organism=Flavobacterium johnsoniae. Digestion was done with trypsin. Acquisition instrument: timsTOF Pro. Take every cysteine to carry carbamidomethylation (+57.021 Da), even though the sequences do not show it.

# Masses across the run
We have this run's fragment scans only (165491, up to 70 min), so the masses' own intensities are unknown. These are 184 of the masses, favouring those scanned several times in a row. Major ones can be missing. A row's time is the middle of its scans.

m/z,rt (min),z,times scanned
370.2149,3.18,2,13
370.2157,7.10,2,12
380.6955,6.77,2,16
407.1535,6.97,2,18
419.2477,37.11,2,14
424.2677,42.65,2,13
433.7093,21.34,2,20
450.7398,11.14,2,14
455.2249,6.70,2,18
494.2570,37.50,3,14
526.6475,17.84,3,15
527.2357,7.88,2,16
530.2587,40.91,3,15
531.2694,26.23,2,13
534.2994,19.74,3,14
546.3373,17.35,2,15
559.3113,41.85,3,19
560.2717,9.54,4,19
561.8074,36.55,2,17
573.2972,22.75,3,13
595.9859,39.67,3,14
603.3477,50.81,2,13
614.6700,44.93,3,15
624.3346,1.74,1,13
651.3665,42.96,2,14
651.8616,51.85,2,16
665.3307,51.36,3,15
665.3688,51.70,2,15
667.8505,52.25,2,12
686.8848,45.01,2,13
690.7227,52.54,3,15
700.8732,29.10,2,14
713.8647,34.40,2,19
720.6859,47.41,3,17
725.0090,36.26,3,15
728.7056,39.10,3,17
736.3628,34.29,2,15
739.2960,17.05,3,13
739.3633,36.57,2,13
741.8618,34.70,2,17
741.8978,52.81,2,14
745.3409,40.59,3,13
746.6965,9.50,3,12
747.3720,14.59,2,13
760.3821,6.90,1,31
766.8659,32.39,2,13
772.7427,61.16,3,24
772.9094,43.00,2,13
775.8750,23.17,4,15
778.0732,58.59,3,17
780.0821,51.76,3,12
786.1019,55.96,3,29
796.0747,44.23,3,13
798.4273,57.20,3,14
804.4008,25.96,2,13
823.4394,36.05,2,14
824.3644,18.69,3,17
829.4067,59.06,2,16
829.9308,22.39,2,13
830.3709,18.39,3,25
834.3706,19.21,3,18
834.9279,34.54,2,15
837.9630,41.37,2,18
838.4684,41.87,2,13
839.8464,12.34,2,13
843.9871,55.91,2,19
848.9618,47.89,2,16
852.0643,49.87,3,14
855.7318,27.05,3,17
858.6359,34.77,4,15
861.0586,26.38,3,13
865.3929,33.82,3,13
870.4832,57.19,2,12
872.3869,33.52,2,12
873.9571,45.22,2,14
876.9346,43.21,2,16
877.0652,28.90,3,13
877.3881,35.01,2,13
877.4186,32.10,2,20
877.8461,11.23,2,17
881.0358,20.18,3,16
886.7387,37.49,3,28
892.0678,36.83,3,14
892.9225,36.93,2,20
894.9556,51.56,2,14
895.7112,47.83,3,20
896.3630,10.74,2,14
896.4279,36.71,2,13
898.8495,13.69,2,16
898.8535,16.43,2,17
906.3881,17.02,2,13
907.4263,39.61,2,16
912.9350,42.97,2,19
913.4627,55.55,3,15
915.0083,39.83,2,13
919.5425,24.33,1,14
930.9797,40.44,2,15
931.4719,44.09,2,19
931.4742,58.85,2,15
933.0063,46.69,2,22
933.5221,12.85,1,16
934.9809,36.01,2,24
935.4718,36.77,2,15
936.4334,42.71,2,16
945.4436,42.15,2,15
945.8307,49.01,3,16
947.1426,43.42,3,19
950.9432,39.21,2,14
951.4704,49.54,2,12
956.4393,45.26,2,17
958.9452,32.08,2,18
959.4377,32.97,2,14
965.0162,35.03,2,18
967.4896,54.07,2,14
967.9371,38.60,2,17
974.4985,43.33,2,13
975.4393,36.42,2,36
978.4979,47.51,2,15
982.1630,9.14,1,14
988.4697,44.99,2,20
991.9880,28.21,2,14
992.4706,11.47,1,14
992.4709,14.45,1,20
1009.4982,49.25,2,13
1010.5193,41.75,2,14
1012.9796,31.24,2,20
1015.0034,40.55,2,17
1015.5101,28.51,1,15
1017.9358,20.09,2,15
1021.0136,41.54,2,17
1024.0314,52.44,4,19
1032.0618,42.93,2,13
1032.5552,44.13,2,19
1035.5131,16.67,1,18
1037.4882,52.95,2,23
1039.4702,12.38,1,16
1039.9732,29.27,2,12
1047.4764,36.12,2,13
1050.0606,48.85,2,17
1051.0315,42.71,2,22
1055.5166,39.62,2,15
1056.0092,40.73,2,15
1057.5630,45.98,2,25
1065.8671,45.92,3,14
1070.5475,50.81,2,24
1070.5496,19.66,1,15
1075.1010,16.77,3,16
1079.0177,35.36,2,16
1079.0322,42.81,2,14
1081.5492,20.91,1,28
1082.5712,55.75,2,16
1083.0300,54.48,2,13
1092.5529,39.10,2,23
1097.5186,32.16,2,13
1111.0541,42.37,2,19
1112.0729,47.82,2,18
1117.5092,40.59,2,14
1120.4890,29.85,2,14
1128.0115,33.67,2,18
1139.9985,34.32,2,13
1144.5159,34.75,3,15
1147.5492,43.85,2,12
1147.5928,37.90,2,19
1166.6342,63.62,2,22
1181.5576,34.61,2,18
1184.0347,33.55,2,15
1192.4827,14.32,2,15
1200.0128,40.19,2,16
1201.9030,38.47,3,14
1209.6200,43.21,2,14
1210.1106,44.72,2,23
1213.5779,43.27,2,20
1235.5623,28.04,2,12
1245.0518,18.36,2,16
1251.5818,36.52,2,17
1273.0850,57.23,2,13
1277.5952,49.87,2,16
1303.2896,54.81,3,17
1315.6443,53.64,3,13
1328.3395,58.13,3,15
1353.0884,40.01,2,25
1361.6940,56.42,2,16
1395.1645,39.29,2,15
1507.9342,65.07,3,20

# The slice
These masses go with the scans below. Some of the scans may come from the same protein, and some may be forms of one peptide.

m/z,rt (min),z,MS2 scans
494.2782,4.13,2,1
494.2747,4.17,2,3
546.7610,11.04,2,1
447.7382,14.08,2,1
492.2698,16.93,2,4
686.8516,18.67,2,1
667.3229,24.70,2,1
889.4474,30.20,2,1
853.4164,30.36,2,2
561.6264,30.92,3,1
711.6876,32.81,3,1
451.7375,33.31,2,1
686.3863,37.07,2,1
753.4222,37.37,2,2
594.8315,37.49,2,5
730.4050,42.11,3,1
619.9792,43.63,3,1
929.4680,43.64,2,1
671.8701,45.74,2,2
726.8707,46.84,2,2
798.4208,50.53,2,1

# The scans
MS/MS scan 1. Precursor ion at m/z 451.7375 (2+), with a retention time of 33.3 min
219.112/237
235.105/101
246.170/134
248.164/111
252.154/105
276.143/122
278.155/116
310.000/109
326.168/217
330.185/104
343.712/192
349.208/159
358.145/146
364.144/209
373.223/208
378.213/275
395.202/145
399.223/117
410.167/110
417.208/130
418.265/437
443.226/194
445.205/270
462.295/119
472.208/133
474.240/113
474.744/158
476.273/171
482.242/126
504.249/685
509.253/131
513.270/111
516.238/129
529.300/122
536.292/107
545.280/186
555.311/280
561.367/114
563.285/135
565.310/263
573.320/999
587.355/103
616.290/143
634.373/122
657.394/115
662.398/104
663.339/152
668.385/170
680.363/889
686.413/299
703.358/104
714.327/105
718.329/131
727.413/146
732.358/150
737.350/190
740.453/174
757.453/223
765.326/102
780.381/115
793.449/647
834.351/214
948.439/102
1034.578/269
Rank 1: GLDIPEMK
Confidence in the match: probable
Annotated peaks:
* 278.155 = y2
* 399.223 = b4
* 443.226 = p-NH3++
* 504.249 = y4
* 732.358 = y6

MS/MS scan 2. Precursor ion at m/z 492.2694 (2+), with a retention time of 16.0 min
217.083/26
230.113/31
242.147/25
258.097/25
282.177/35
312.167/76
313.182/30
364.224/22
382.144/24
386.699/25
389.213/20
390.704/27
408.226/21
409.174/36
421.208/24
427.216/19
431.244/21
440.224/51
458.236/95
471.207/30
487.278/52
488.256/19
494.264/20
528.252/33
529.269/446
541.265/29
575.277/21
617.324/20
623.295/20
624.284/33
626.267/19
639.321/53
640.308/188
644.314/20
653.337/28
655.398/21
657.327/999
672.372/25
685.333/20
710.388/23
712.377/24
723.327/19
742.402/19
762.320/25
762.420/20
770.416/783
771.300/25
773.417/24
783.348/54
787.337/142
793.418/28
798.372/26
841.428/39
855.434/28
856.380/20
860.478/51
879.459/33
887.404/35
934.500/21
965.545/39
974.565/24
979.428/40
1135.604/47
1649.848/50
Rank 1: NVIQAEPGR
Confidence in the match: confident
Annotated peaks:
* 312.167 = y3-NH3
* 440.224 = y4-H2O
* 458.236 = y4
* 529.269 = y5
* 639.321 = y6-H2O
* 640.308 = y6-NH3
* 657.327 = y6
* 770.416 = y7

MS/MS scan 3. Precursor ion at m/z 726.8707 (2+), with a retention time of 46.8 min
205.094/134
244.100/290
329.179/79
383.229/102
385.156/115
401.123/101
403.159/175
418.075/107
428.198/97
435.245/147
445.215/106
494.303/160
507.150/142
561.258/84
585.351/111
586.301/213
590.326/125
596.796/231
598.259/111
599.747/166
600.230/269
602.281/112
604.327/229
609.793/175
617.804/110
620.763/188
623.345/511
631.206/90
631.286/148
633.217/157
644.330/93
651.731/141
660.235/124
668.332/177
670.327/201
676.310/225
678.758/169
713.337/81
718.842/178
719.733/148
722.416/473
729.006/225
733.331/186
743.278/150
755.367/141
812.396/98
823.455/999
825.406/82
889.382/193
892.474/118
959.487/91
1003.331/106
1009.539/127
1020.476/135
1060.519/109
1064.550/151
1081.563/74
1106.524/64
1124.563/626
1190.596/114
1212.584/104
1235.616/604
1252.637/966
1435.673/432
Rank 1: TVQDWTVEFLSK
Confidence in the match: confident
Annotated peaks:
* 329.179 = b3
* 494.303 = y4
* 617.804 = y10-H2O++
* 623.345 = y5
* 713.337 = b6-H2O
* 722.416 = y6
* 812.396 = b7-H2O
* 823.455 = y7
* 1009.539 = y8
* 1106.524 = b9
* 1124.563 = y9
* 1235.616 = y10-NH3
* 1252.637 = y10

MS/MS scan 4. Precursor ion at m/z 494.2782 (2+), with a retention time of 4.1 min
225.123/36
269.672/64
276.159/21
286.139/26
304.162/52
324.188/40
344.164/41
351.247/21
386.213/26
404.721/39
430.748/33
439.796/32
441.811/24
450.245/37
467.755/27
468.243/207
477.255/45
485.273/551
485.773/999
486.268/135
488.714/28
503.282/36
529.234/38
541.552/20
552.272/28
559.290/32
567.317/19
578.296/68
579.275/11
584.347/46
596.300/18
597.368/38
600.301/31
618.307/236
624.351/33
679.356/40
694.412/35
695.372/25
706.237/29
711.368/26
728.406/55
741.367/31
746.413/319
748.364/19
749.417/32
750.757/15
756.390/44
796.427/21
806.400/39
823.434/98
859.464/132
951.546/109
Rank 1: QIKDVQEK
Confidence in the match: confident
Annotated peaks:
* 225.123 = b2-NH3
* 276.159 = y2
* 386.213 = y3-H2O
* 468.243 = b4-NH3
* 485.273 = b4
* 485.773 = p-NH3++
* 486.268 = y4-NH3
* 503.282 = y4
* 567.317 = b5-NH3
* 584.347 = b5
* 600.301 = y5-H2O
* 618.307 = y5
* 695.372 = b6-NH3
* 728.406 = y6-H2O
* 746.413 = y6
* 823.434 = b7-H2O

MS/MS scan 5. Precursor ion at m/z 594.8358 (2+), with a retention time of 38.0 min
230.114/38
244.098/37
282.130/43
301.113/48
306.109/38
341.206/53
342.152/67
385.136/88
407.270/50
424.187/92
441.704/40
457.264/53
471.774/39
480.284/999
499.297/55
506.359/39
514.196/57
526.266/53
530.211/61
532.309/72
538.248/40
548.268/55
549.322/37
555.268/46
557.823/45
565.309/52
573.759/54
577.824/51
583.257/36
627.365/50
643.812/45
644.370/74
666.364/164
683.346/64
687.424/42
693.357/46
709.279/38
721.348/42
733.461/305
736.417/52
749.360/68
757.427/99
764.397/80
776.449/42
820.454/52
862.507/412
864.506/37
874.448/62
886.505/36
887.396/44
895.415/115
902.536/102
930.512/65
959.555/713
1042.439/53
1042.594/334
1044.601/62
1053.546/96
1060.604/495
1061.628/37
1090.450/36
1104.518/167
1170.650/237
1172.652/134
Rank 1: GATPENIVIFK
Confidence in the match: confident
Annotated peaks:
* 230.114 = b3
* 407.270 = y3
* 471.774 = y8-NH3++
* 480.284 = y8++
* 683.346 = b7
* 733.461 = y6
* 764.397 = b8-H2O
* 862.507 = y7
* 959.555 = y8
* 1042.594 = y9-H2O
* 1060.604 = y9

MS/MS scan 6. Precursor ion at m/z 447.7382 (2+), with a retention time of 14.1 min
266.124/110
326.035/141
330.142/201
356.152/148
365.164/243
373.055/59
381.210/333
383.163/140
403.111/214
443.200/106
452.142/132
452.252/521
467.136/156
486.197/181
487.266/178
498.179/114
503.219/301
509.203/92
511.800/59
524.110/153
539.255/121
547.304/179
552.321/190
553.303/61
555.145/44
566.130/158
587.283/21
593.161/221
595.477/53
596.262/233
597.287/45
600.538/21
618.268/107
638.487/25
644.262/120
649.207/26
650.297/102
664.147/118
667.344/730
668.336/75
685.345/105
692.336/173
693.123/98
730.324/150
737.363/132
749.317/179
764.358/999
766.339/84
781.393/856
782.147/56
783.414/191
Rank 1: INNTASFK
Confidence in the match: confident
Annotated peaks:
* 330.142 = internal-NNT
* 381.210 = y3
* 452.252 = y4
* 553.303 = y5
* 667.344 = y6
* 764.358 = y7-NH3
* 781.393 = y7

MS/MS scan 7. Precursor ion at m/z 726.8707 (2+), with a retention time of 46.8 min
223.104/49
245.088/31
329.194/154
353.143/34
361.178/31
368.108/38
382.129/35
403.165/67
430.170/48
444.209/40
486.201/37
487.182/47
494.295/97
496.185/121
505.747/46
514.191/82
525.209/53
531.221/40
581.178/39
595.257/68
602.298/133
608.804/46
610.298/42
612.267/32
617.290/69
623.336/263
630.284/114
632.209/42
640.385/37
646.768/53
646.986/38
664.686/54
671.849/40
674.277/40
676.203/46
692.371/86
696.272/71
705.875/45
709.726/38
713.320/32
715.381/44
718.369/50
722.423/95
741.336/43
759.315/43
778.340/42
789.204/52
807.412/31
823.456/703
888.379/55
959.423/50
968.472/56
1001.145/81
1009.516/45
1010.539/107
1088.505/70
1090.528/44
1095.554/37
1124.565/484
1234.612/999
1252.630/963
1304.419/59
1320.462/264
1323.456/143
Same precursor as scan 3 and at about the same time. Shared peaks include that scan's y4, y5, y7, y8, y9 and y10.
Rank 1: TVQDWTVEFLSK
Confidence in the match: confident
Annotated peaks:
* 430.170 = internal-QDW
* 444.209 = b4
* 494.295 = y4
* 531.221 = internal-QDWT
* 612.267 = b5-H2O
* 623.336 = y5
* 630.284 = b5
* 713.320 = b6-H2O
* 718.369 = p-NH3++
* 823.456 = y7
* 1009.516 = y8
* 1088.505 = b9-H2O
* 1124.565 = y9
* 1234.612 = y10-H2O
* 1252.630 = y10

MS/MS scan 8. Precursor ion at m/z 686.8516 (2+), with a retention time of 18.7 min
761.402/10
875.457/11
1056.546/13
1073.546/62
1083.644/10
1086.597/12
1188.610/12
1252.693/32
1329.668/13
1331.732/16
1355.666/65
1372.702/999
Rank 1: IADHIDRETFR
Confidence in the match: possible
Annotated peaks:
* 1073.546 = y8
* 1372.702 = p

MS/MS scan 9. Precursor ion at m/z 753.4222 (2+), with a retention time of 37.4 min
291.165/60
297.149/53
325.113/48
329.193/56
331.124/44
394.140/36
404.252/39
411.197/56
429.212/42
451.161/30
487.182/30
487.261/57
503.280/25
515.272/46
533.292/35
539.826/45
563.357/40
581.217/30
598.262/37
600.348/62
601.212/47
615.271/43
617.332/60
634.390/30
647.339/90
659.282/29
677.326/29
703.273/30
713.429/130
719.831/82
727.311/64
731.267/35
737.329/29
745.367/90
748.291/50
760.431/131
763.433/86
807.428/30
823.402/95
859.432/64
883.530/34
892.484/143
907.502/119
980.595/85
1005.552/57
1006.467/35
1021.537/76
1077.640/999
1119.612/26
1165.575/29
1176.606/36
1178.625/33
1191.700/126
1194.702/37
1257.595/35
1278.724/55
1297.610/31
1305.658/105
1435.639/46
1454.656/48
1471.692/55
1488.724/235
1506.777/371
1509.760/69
Rank 1: NLSNPPAVLIGTPGR
Confidence in the match: confident
Annotated peaks:
* 329.193 = y3
* 411.197 = b4-H2O
* 429.212 = b4
* 487.261 = y5
* 600.348 = y6
* 677.326 = b7-NH3
* 713.429 = y7
* 883.530 = y9
* 980.595 = y10
* 1077.640 = y11
* 1191.700 = y12
* 1278.724 = y13
Further peaks fit a co-eluting peptide: NSEGNLEEAGLFVK, charge 2, m/z 753.88; its peaks: b3 331.124, y5 563.357, b6 615.271, y6 634.390, y7 763.433, y8 892.484, y10 1119.612

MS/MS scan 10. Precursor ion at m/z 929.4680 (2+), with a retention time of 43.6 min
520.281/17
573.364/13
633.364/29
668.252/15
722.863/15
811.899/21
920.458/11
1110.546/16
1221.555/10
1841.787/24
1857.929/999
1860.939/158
Rank 1: KLDYIDYDMQVLDVK
Confidence in the match: probable
Annotated peaks:
* 520.281 = b4
* 573.364 = y5
* 633.364 = b5
* 920.458 = p-H2O++
* 1110.546 = y9
* 1857.929 = p

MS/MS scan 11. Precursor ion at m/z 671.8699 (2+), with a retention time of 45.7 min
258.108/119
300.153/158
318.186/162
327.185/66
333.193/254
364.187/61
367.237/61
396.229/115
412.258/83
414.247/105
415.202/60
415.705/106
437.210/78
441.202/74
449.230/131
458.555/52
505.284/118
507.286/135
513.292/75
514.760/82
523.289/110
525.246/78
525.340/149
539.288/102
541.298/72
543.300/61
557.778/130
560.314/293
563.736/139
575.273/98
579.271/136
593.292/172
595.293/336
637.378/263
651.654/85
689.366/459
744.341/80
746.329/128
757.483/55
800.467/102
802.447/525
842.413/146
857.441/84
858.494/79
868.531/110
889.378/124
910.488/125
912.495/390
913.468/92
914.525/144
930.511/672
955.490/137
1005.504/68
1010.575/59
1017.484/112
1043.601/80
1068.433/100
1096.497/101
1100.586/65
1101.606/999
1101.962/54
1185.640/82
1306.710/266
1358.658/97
Rank 1: ELGLQIEQVWK
Confidence in the match: confident
Annotated peaks:
* 300.153 = b3
* 333.193 = y2
* 412.258 = internal-LGLQ
* 513.292 = y8-H2O++
* 523.289 = b5-H2O
* 541.298 = b5
* 543.300 = y4-NH3
* 560.314 = y4
* 689.366 = y5
* 802.447 = y6
* 912.495 = y7-H2O
* 913.468 = y7-NH3
* 930.511 = y7
* 1043.601 = y8

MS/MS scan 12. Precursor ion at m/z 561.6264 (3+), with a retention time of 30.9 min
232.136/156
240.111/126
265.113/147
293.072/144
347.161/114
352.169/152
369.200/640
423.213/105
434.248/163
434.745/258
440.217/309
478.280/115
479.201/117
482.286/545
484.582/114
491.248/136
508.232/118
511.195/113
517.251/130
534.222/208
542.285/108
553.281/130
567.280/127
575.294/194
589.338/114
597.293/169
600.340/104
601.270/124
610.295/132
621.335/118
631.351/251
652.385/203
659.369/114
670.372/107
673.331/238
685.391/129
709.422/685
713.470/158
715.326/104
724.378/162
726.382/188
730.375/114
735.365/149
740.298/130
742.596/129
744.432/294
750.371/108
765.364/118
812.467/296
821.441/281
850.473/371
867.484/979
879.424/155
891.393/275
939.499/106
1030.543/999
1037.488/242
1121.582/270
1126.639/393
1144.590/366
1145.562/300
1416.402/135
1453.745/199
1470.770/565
Rank 1: VNPDINYGTGGLLHGR
Confidence in the match: confident
Annotated peaks:
* 232.136 = y2
* 352.169 = y3-NH3
* 369.200 = y3
* 434.248 = y9++
* 440.217 = internal-NPDI
* 482.286 = y4
* 652.385 = y6
* 709.422 = y7
* 726.382 = b14++
* 735.365 = y14++
* 867.484 = y9
* 1030.543 = y10
* 1144.590 = y11

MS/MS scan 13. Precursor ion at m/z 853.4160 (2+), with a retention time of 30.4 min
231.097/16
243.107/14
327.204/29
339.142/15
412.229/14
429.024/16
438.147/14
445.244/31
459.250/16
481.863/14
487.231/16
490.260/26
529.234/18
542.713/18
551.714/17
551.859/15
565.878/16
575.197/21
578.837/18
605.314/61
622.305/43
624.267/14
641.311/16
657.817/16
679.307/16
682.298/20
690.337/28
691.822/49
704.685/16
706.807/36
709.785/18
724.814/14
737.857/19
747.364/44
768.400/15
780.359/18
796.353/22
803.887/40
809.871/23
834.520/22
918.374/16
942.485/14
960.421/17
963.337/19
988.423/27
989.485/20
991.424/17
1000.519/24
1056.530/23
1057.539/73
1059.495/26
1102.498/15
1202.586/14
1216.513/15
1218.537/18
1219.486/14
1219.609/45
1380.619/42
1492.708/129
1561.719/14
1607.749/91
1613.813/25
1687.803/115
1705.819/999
Rank 1: VNICYGGHSIDTEIK
Confidence in the match: confident
Annotated peaks:
* 327.204 = b3
* 487.231 = b4
* 605.314 = y5
* 737.857 = y13-H2O++
* 780.359 = b14++
* 803.887 = y14++
* 942.485 = y8
* 988.423 = b9
* 1056.530 = y10
* 1202.586 = y11-NH3
* 1219.609 = y11
* 1492.708 = y13
* 1705.819 = p

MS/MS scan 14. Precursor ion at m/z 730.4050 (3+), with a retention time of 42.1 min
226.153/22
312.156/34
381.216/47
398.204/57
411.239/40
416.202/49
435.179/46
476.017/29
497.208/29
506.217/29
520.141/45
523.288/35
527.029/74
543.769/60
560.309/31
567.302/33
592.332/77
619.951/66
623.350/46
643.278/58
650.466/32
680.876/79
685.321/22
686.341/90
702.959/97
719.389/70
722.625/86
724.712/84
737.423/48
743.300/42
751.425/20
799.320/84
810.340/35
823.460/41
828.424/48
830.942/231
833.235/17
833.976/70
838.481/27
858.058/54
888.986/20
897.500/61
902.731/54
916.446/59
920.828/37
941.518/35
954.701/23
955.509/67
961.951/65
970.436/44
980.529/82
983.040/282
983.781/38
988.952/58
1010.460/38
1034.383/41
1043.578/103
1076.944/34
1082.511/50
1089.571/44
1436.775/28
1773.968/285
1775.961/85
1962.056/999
Rank 1: NITSLPKPPQFQTIYISGGK
Confidence in the match: probable
Annotated peaks:
* 312.156 = b3-NH3
* 398.204 = b4-H2O
* 724.712 = p-NH3+++
* 737.423 = y7
* 830.942 = y15++
* 838.481 = y8
* 1773.968 = y16
* 1962.056 = y18

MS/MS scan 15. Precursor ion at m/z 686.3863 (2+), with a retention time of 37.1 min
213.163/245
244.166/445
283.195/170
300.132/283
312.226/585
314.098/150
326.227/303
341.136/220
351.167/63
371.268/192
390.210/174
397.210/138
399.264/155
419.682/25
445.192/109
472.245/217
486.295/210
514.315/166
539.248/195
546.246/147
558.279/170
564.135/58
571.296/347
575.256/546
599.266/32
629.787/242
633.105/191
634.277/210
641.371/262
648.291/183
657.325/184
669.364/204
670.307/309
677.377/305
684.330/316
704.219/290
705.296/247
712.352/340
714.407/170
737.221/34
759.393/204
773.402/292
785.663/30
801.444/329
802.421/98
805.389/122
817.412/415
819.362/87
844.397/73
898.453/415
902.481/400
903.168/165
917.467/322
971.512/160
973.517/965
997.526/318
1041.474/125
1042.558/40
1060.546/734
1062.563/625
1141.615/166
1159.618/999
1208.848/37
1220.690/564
Rank 1: VLVSATSDIEIPK
Confidence in the match: confident
Annotated peaks:
* 213.163 = b2
* 244.166 = y2
* 312.226 = b3
* 371.268 = a4
* 399.264 = b4
* 445.192 = internal-SDIE
* 486.295 = y4
* 677.377 = p-H2O++
* 714.407 = y6
* 773.402 = b8
* 801.444 = y7
* 902.481 = y8
* 973.517 = y9
* 997.526 = b10-H2O
* 1042.558 = y10-H2O
* 1060.546 = y10
* 1141.615 = y11-H2O
* 1159.618 = y11

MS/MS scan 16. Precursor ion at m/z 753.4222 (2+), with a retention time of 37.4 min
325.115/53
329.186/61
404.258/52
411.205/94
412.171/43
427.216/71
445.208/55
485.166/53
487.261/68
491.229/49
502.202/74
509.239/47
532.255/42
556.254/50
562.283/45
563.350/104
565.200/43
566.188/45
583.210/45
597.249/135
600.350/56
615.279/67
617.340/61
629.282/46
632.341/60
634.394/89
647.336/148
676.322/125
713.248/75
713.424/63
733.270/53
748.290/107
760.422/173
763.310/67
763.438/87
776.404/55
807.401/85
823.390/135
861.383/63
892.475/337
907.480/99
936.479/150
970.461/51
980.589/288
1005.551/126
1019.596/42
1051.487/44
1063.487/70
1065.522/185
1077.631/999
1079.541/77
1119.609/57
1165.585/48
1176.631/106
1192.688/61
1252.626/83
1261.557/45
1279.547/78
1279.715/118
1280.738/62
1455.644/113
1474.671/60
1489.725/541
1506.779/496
The same precursor as scan 9 and at about the same time. Shared peaks include scan 9's y5, y6, y7, y10 and y11.
Rank 1: NLSNPPAVLIGTPGR
Confidence in the match: probable
Annotated peaks:
* 411.205 = b4-H2O
* 487.261 = y5
* 509.239 = b5-NH3
* 600.350 = y6
* 713.424 = y7
* 776.404 = b8-NH3
* 980.589 = y10
* 1019.596 = b10
* 1077.631 = y11
Further peaks fit a co-eluting peptide: NSEGNLEEAGLFVK, charge 2, m/z 753.88; its peaks: y6 634.394, y7 763.438, y8 892.475, y10 1119.609, y11 1176.631

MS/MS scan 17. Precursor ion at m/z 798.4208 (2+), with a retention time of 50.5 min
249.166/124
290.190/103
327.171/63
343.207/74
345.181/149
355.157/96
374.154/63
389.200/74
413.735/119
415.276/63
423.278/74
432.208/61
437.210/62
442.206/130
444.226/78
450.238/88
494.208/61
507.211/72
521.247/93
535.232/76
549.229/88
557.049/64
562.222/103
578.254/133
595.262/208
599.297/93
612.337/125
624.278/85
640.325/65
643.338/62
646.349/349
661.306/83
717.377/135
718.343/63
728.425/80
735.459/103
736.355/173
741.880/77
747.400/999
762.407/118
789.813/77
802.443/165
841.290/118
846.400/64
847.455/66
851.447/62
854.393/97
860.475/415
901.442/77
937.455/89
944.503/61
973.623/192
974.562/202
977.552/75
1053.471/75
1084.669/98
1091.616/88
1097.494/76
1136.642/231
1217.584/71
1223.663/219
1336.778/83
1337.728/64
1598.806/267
Rank 1: N(+0.98)GSISYLITTDLAAR
Confidence in the match: probable
Annotated peaks:
* 355.157 = b4-H2O
* 612.337 = y11++
* 646.349 = y6
* 718.343 = b7-H2O
* 736.355 = b7
* 747.400 = y7
* 860.475 = y8
* 1136.642 = y10
* 1223.663 = y11

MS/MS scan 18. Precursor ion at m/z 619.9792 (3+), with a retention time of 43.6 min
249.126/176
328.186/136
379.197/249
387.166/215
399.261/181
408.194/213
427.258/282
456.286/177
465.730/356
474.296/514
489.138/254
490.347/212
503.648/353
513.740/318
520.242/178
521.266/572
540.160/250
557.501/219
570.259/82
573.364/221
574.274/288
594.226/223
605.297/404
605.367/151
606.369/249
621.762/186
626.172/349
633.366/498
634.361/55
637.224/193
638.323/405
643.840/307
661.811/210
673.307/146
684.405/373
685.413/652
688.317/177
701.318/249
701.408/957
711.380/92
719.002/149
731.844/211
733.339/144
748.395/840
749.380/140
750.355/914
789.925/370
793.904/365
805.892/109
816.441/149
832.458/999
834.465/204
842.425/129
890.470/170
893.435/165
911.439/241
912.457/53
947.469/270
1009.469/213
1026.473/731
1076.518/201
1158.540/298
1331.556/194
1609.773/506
Rank 1: KLDYIDYDMQVLDVK
Confidence in the match: confident
Annotated peaks:
* 328.186 = internal-VLD
* 456.286 = y4-H2O
* 465.730 = y8-NH3++
* 474.296 = y4
* 513.740 = b8++
* 570.259 = b9-H2O++
* 573.364 = y5
* 605.367 = a5
* 633.366 = b5
* 684.405 = y6-NH3
* 701.408 = y6
* 748.395 = b6
* 749.380 = b12++
* 832.458 = y7
* 893.435 = b7-H2O
* 911.439 = b7
* 947.469 = y8
* 1009.469 = b8-NH3
* 1026.473 = b8

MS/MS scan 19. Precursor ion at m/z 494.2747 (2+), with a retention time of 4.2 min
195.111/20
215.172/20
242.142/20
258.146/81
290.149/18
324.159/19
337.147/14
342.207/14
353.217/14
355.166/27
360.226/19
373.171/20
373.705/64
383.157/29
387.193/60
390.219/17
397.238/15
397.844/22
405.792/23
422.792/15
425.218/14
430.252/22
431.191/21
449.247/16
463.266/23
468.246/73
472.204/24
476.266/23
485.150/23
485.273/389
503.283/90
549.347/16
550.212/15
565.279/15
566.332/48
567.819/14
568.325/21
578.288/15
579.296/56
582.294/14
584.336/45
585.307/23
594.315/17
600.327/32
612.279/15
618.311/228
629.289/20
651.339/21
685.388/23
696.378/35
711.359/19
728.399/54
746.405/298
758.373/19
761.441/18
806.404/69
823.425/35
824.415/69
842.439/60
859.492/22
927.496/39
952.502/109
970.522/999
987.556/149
Same precursor as scan 4 and at about the same time. Shared peaks include scan 4's b4, b5, y4, y5 and y6.
Rank 1: QIKDVQEK
Confidence in the match: confident
Annotated peaks:
* 258.146 = y2-H2O
* 353.217 = b3-NH3
* 373.705 = y6++
* 387.193 = y3-NH3
* 430.252 = y7++
* 468.246 = b4-NH3
* 472.204 = internal-DVQE
* 485.273 = b4
* 503.283 = y4
* 566.332 = b5-H2O
* 584.336 = b5
* 618.311 = y5
* 728.399 = y6-H2O
* 746.405 = y6
* 823.425 = b7-H2O
* 824.415 = b7-NH3
* 859.492 = y7

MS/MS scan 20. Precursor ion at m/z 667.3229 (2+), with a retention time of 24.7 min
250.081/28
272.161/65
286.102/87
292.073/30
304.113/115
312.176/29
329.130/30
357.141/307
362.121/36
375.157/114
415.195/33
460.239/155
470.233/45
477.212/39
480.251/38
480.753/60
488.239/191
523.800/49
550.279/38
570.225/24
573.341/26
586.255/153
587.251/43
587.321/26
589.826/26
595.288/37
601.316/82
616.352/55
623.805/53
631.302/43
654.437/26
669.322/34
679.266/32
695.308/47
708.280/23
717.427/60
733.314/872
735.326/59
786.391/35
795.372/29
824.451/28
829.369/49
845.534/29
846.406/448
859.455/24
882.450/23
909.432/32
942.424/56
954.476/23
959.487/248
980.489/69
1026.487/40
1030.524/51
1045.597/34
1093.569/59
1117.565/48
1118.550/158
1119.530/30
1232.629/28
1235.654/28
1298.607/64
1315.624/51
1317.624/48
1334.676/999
Rank 1: SESAIIFCNHR
Confidence in the match: confident
Annotated peaks:
* 272.161 = internal-SAI
* 286.102 = b3-H2O
* 304.113 = b3
* 312.176 = y2
* 357.141 = b4-H2O
* 375.157 = b4
* 415.195 = y6-NH3++
* 460.239 = a5
* 470.233 = b5-H2O
* 480.251 = y7++
* 488.239 = b5
* 550.279 = y9-H2O++
* 586.255 = y4
* 601.316 = b6
* 623.805 = y10++
* 733.314 = y5
* 829.369 = y6-NH3
* 846.406 = y6
* 959.487 = y7
* 1030.524 = y8
* 1117.565 = y9

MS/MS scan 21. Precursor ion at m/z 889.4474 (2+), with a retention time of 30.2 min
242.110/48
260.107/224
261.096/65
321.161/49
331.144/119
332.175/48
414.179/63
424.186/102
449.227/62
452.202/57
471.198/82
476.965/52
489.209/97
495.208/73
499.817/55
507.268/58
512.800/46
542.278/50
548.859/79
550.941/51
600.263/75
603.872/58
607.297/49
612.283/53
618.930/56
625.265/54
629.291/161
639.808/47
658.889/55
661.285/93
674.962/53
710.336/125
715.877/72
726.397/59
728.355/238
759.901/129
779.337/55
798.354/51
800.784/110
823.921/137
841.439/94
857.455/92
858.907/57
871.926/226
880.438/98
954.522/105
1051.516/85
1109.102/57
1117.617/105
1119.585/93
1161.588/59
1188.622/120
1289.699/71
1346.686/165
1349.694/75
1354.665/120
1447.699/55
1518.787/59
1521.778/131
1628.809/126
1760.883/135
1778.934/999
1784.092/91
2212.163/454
Rank 1: MQATGTAYIIVHESEK
Confidence in the match: confident
Annotated peaks:
* 260.107 = b2
* 331.144 = b3
* 414.179 = b4-H2O
* 471.198 = b5-H2O
* 489.209 = b5
* 629.291 = y5
* 661.285 = b7
* 710.336 = y6-H2O
* 728.355 = y6
* 759.901 = y14++
* 823.921 = y15++
* 841.439 = y7
* 880.438 = p-H2O++
* 954.522 = y8
* 1188.622 = y10
* 1289.699 = y11
* 1346.686 = y12
* 1518.787 = y14
* 1628.809 = y15-H2O

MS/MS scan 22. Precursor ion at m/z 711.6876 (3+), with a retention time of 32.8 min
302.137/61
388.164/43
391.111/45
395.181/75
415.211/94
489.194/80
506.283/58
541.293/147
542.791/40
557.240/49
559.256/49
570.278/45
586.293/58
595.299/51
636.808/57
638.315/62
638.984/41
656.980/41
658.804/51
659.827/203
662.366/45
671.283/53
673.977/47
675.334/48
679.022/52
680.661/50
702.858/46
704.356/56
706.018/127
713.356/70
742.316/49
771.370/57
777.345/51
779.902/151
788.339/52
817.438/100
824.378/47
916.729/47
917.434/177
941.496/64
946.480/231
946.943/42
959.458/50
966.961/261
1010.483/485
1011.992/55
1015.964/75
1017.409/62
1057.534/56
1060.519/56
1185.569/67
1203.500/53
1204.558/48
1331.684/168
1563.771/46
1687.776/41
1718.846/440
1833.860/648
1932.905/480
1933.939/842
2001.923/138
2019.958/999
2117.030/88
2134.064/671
Rank 1: LSVDCNLKEQELYAHWK
Confidence in the match: confident
Annotated peaks:
* 302.137 = internal-SVD
* 388.164 = internal-CNL
* 395.181 = internal-AHW
* 415.211 = b4
* 541.293 = y4
* 557.240 = b5-H2O
* 658.804 = b11++
* 671.283 = b6-H2O
* 704.356 = y5
* 706.018 = p-NH3+++
* 779.902 = y12++
* 817.438 = y6
* 917.434 = y14++
* 946.480 = y7
* 966.961 = y15++
* 1010.483 = y16++
* 1185.569 = y9-H2O
* 1331.684 = y10
* 1718.846 = y13
* 1833.860 = y14
* 1932.905 = y15
* 2001.923 = y16-H2O
* 2019.958 = y16

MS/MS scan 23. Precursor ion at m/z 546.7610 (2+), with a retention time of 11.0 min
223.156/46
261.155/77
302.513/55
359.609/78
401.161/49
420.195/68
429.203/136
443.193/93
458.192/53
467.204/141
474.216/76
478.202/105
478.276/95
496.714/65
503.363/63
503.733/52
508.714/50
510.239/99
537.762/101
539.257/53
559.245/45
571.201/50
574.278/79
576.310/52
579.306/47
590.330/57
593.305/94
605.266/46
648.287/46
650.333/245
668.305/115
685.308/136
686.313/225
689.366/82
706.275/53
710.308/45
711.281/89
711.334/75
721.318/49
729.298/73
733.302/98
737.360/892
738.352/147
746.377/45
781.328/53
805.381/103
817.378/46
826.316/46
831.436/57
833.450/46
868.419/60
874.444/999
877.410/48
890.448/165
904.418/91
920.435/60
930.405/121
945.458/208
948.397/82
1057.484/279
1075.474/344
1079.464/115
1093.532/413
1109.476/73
Rank 1: FAHSGGQFNK
Confidence in the match: confident
Annotated peaks:
* 261.155 = y2
* 429.203 = y8-NH3++
* 537.762 = p-H2O++
* 593.305 = y5
* 650.333 = y6
* 685.308 = b7
* 737.360 = y7
* 945.458 = y9

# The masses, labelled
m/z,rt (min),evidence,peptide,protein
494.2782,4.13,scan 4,QIKDVQEK,Hypothetical lipoprotein (A5FI75)
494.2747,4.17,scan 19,QIKDVQEK,Hypothetical lipoprotein (A5FI75)
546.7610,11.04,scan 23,FAHSGGQFNK,Modulator of drug activity B (A0A1M5IKC3)
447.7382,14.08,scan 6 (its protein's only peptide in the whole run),INNTASFK,Probable membrane transporter protein (A0A1M5GJA8) (rests on one peptide)
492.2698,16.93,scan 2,NVIQAEPGR,Hypothetical lipoprotein (A5FI75)
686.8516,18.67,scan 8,IADHIDRETFR (uncertain),"Superfamily II DNA and RNA helicase (A0A1M5M293), if the peptide is right"
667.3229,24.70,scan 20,SESAIIFCNHR,Superfamily II DNA and RNA helicase (A0A1M5M293)
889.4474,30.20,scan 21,MQATGTAYIIVHESEK,Superfamily II DNA and RNA helicase (A0A1M5M293)
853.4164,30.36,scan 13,VNICYGGHSIDTEIK,Superfamily II DNA and RNA helicase (A0A1M5M293)
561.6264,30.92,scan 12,VNPDINYGTGGLLHGR,Modulator of drug activity B (A0A1M5IKC3)
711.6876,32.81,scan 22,LSVDCNLKEQELYAHWK,Hypothetical lipoprotein (A5FI75)
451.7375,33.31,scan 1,GLDIPEMK,Superfamily II DNA and RNA helicase (A0A1M5M293)
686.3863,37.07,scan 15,VLVSATSDIEIPK,Superfamily II DNA and RNA helicase (A0A1M5M293)
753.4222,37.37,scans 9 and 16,NLSNPPAVLIGTPGR,Superfamily II DNA and RNA helicase (A0A1M5M293)
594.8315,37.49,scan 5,GATPENIVIFK,Modulator of drug activity B (A0A1M5IKC3)
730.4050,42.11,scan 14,NITSLPKPPQFQTIYISGGK,Superfamily II DNA and RNA helicase (A0A1M5M293)
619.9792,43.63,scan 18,KLDYIDYDMQVLDVK,Superfamily II DNA and RNA helicase (A0A1M5M293)
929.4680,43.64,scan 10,KLDYIDYDMQVLDVK,Superfamily II DNA and RNA helicase (A0A1M5M293)
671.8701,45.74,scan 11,ELGLQIEQVWK,Superfamily II DNA and RNA helicase (A0A1M5M293)
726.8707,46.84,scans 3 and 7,TVQDWTVEFLSK,Modulator of drug activity B (A0A1M5IKC3)
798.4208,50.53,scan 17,N(+0.98)GSISYLITTDLAAR,Superfamily II DNA and RNA helicase (A0A1M5M293)

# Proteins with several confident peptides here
- Scans 1, 9, 10, 11, 13, 14, 15, 16, 17, 18, 20 and 21: 10 peptides of Superfamily II DNA and RNA helicase (SAMN05444388_10423, A0A1M5M293). These scans cover residues 75-85, 93-122, 171-183, 230-240, 278-300 and 324-374 of its 453 residues. Scan 8 may belong here too.
- Scans 2, 4, 19 and 22: 3 peptides of Hypothetical lipoprotein (Fjoh_2069, A5FI75). These scans cover residues 71-79, 93-109 and 112-119 of its 165 residues.
- Scans 3, 5, 7, 12 and 23: 4 peptides of Modulator of drug activity B (SAMN05444388_102145, A0A1M5IKC3). These scans cover residues 13-34, 104-119 and 177-187 of its 201 residues.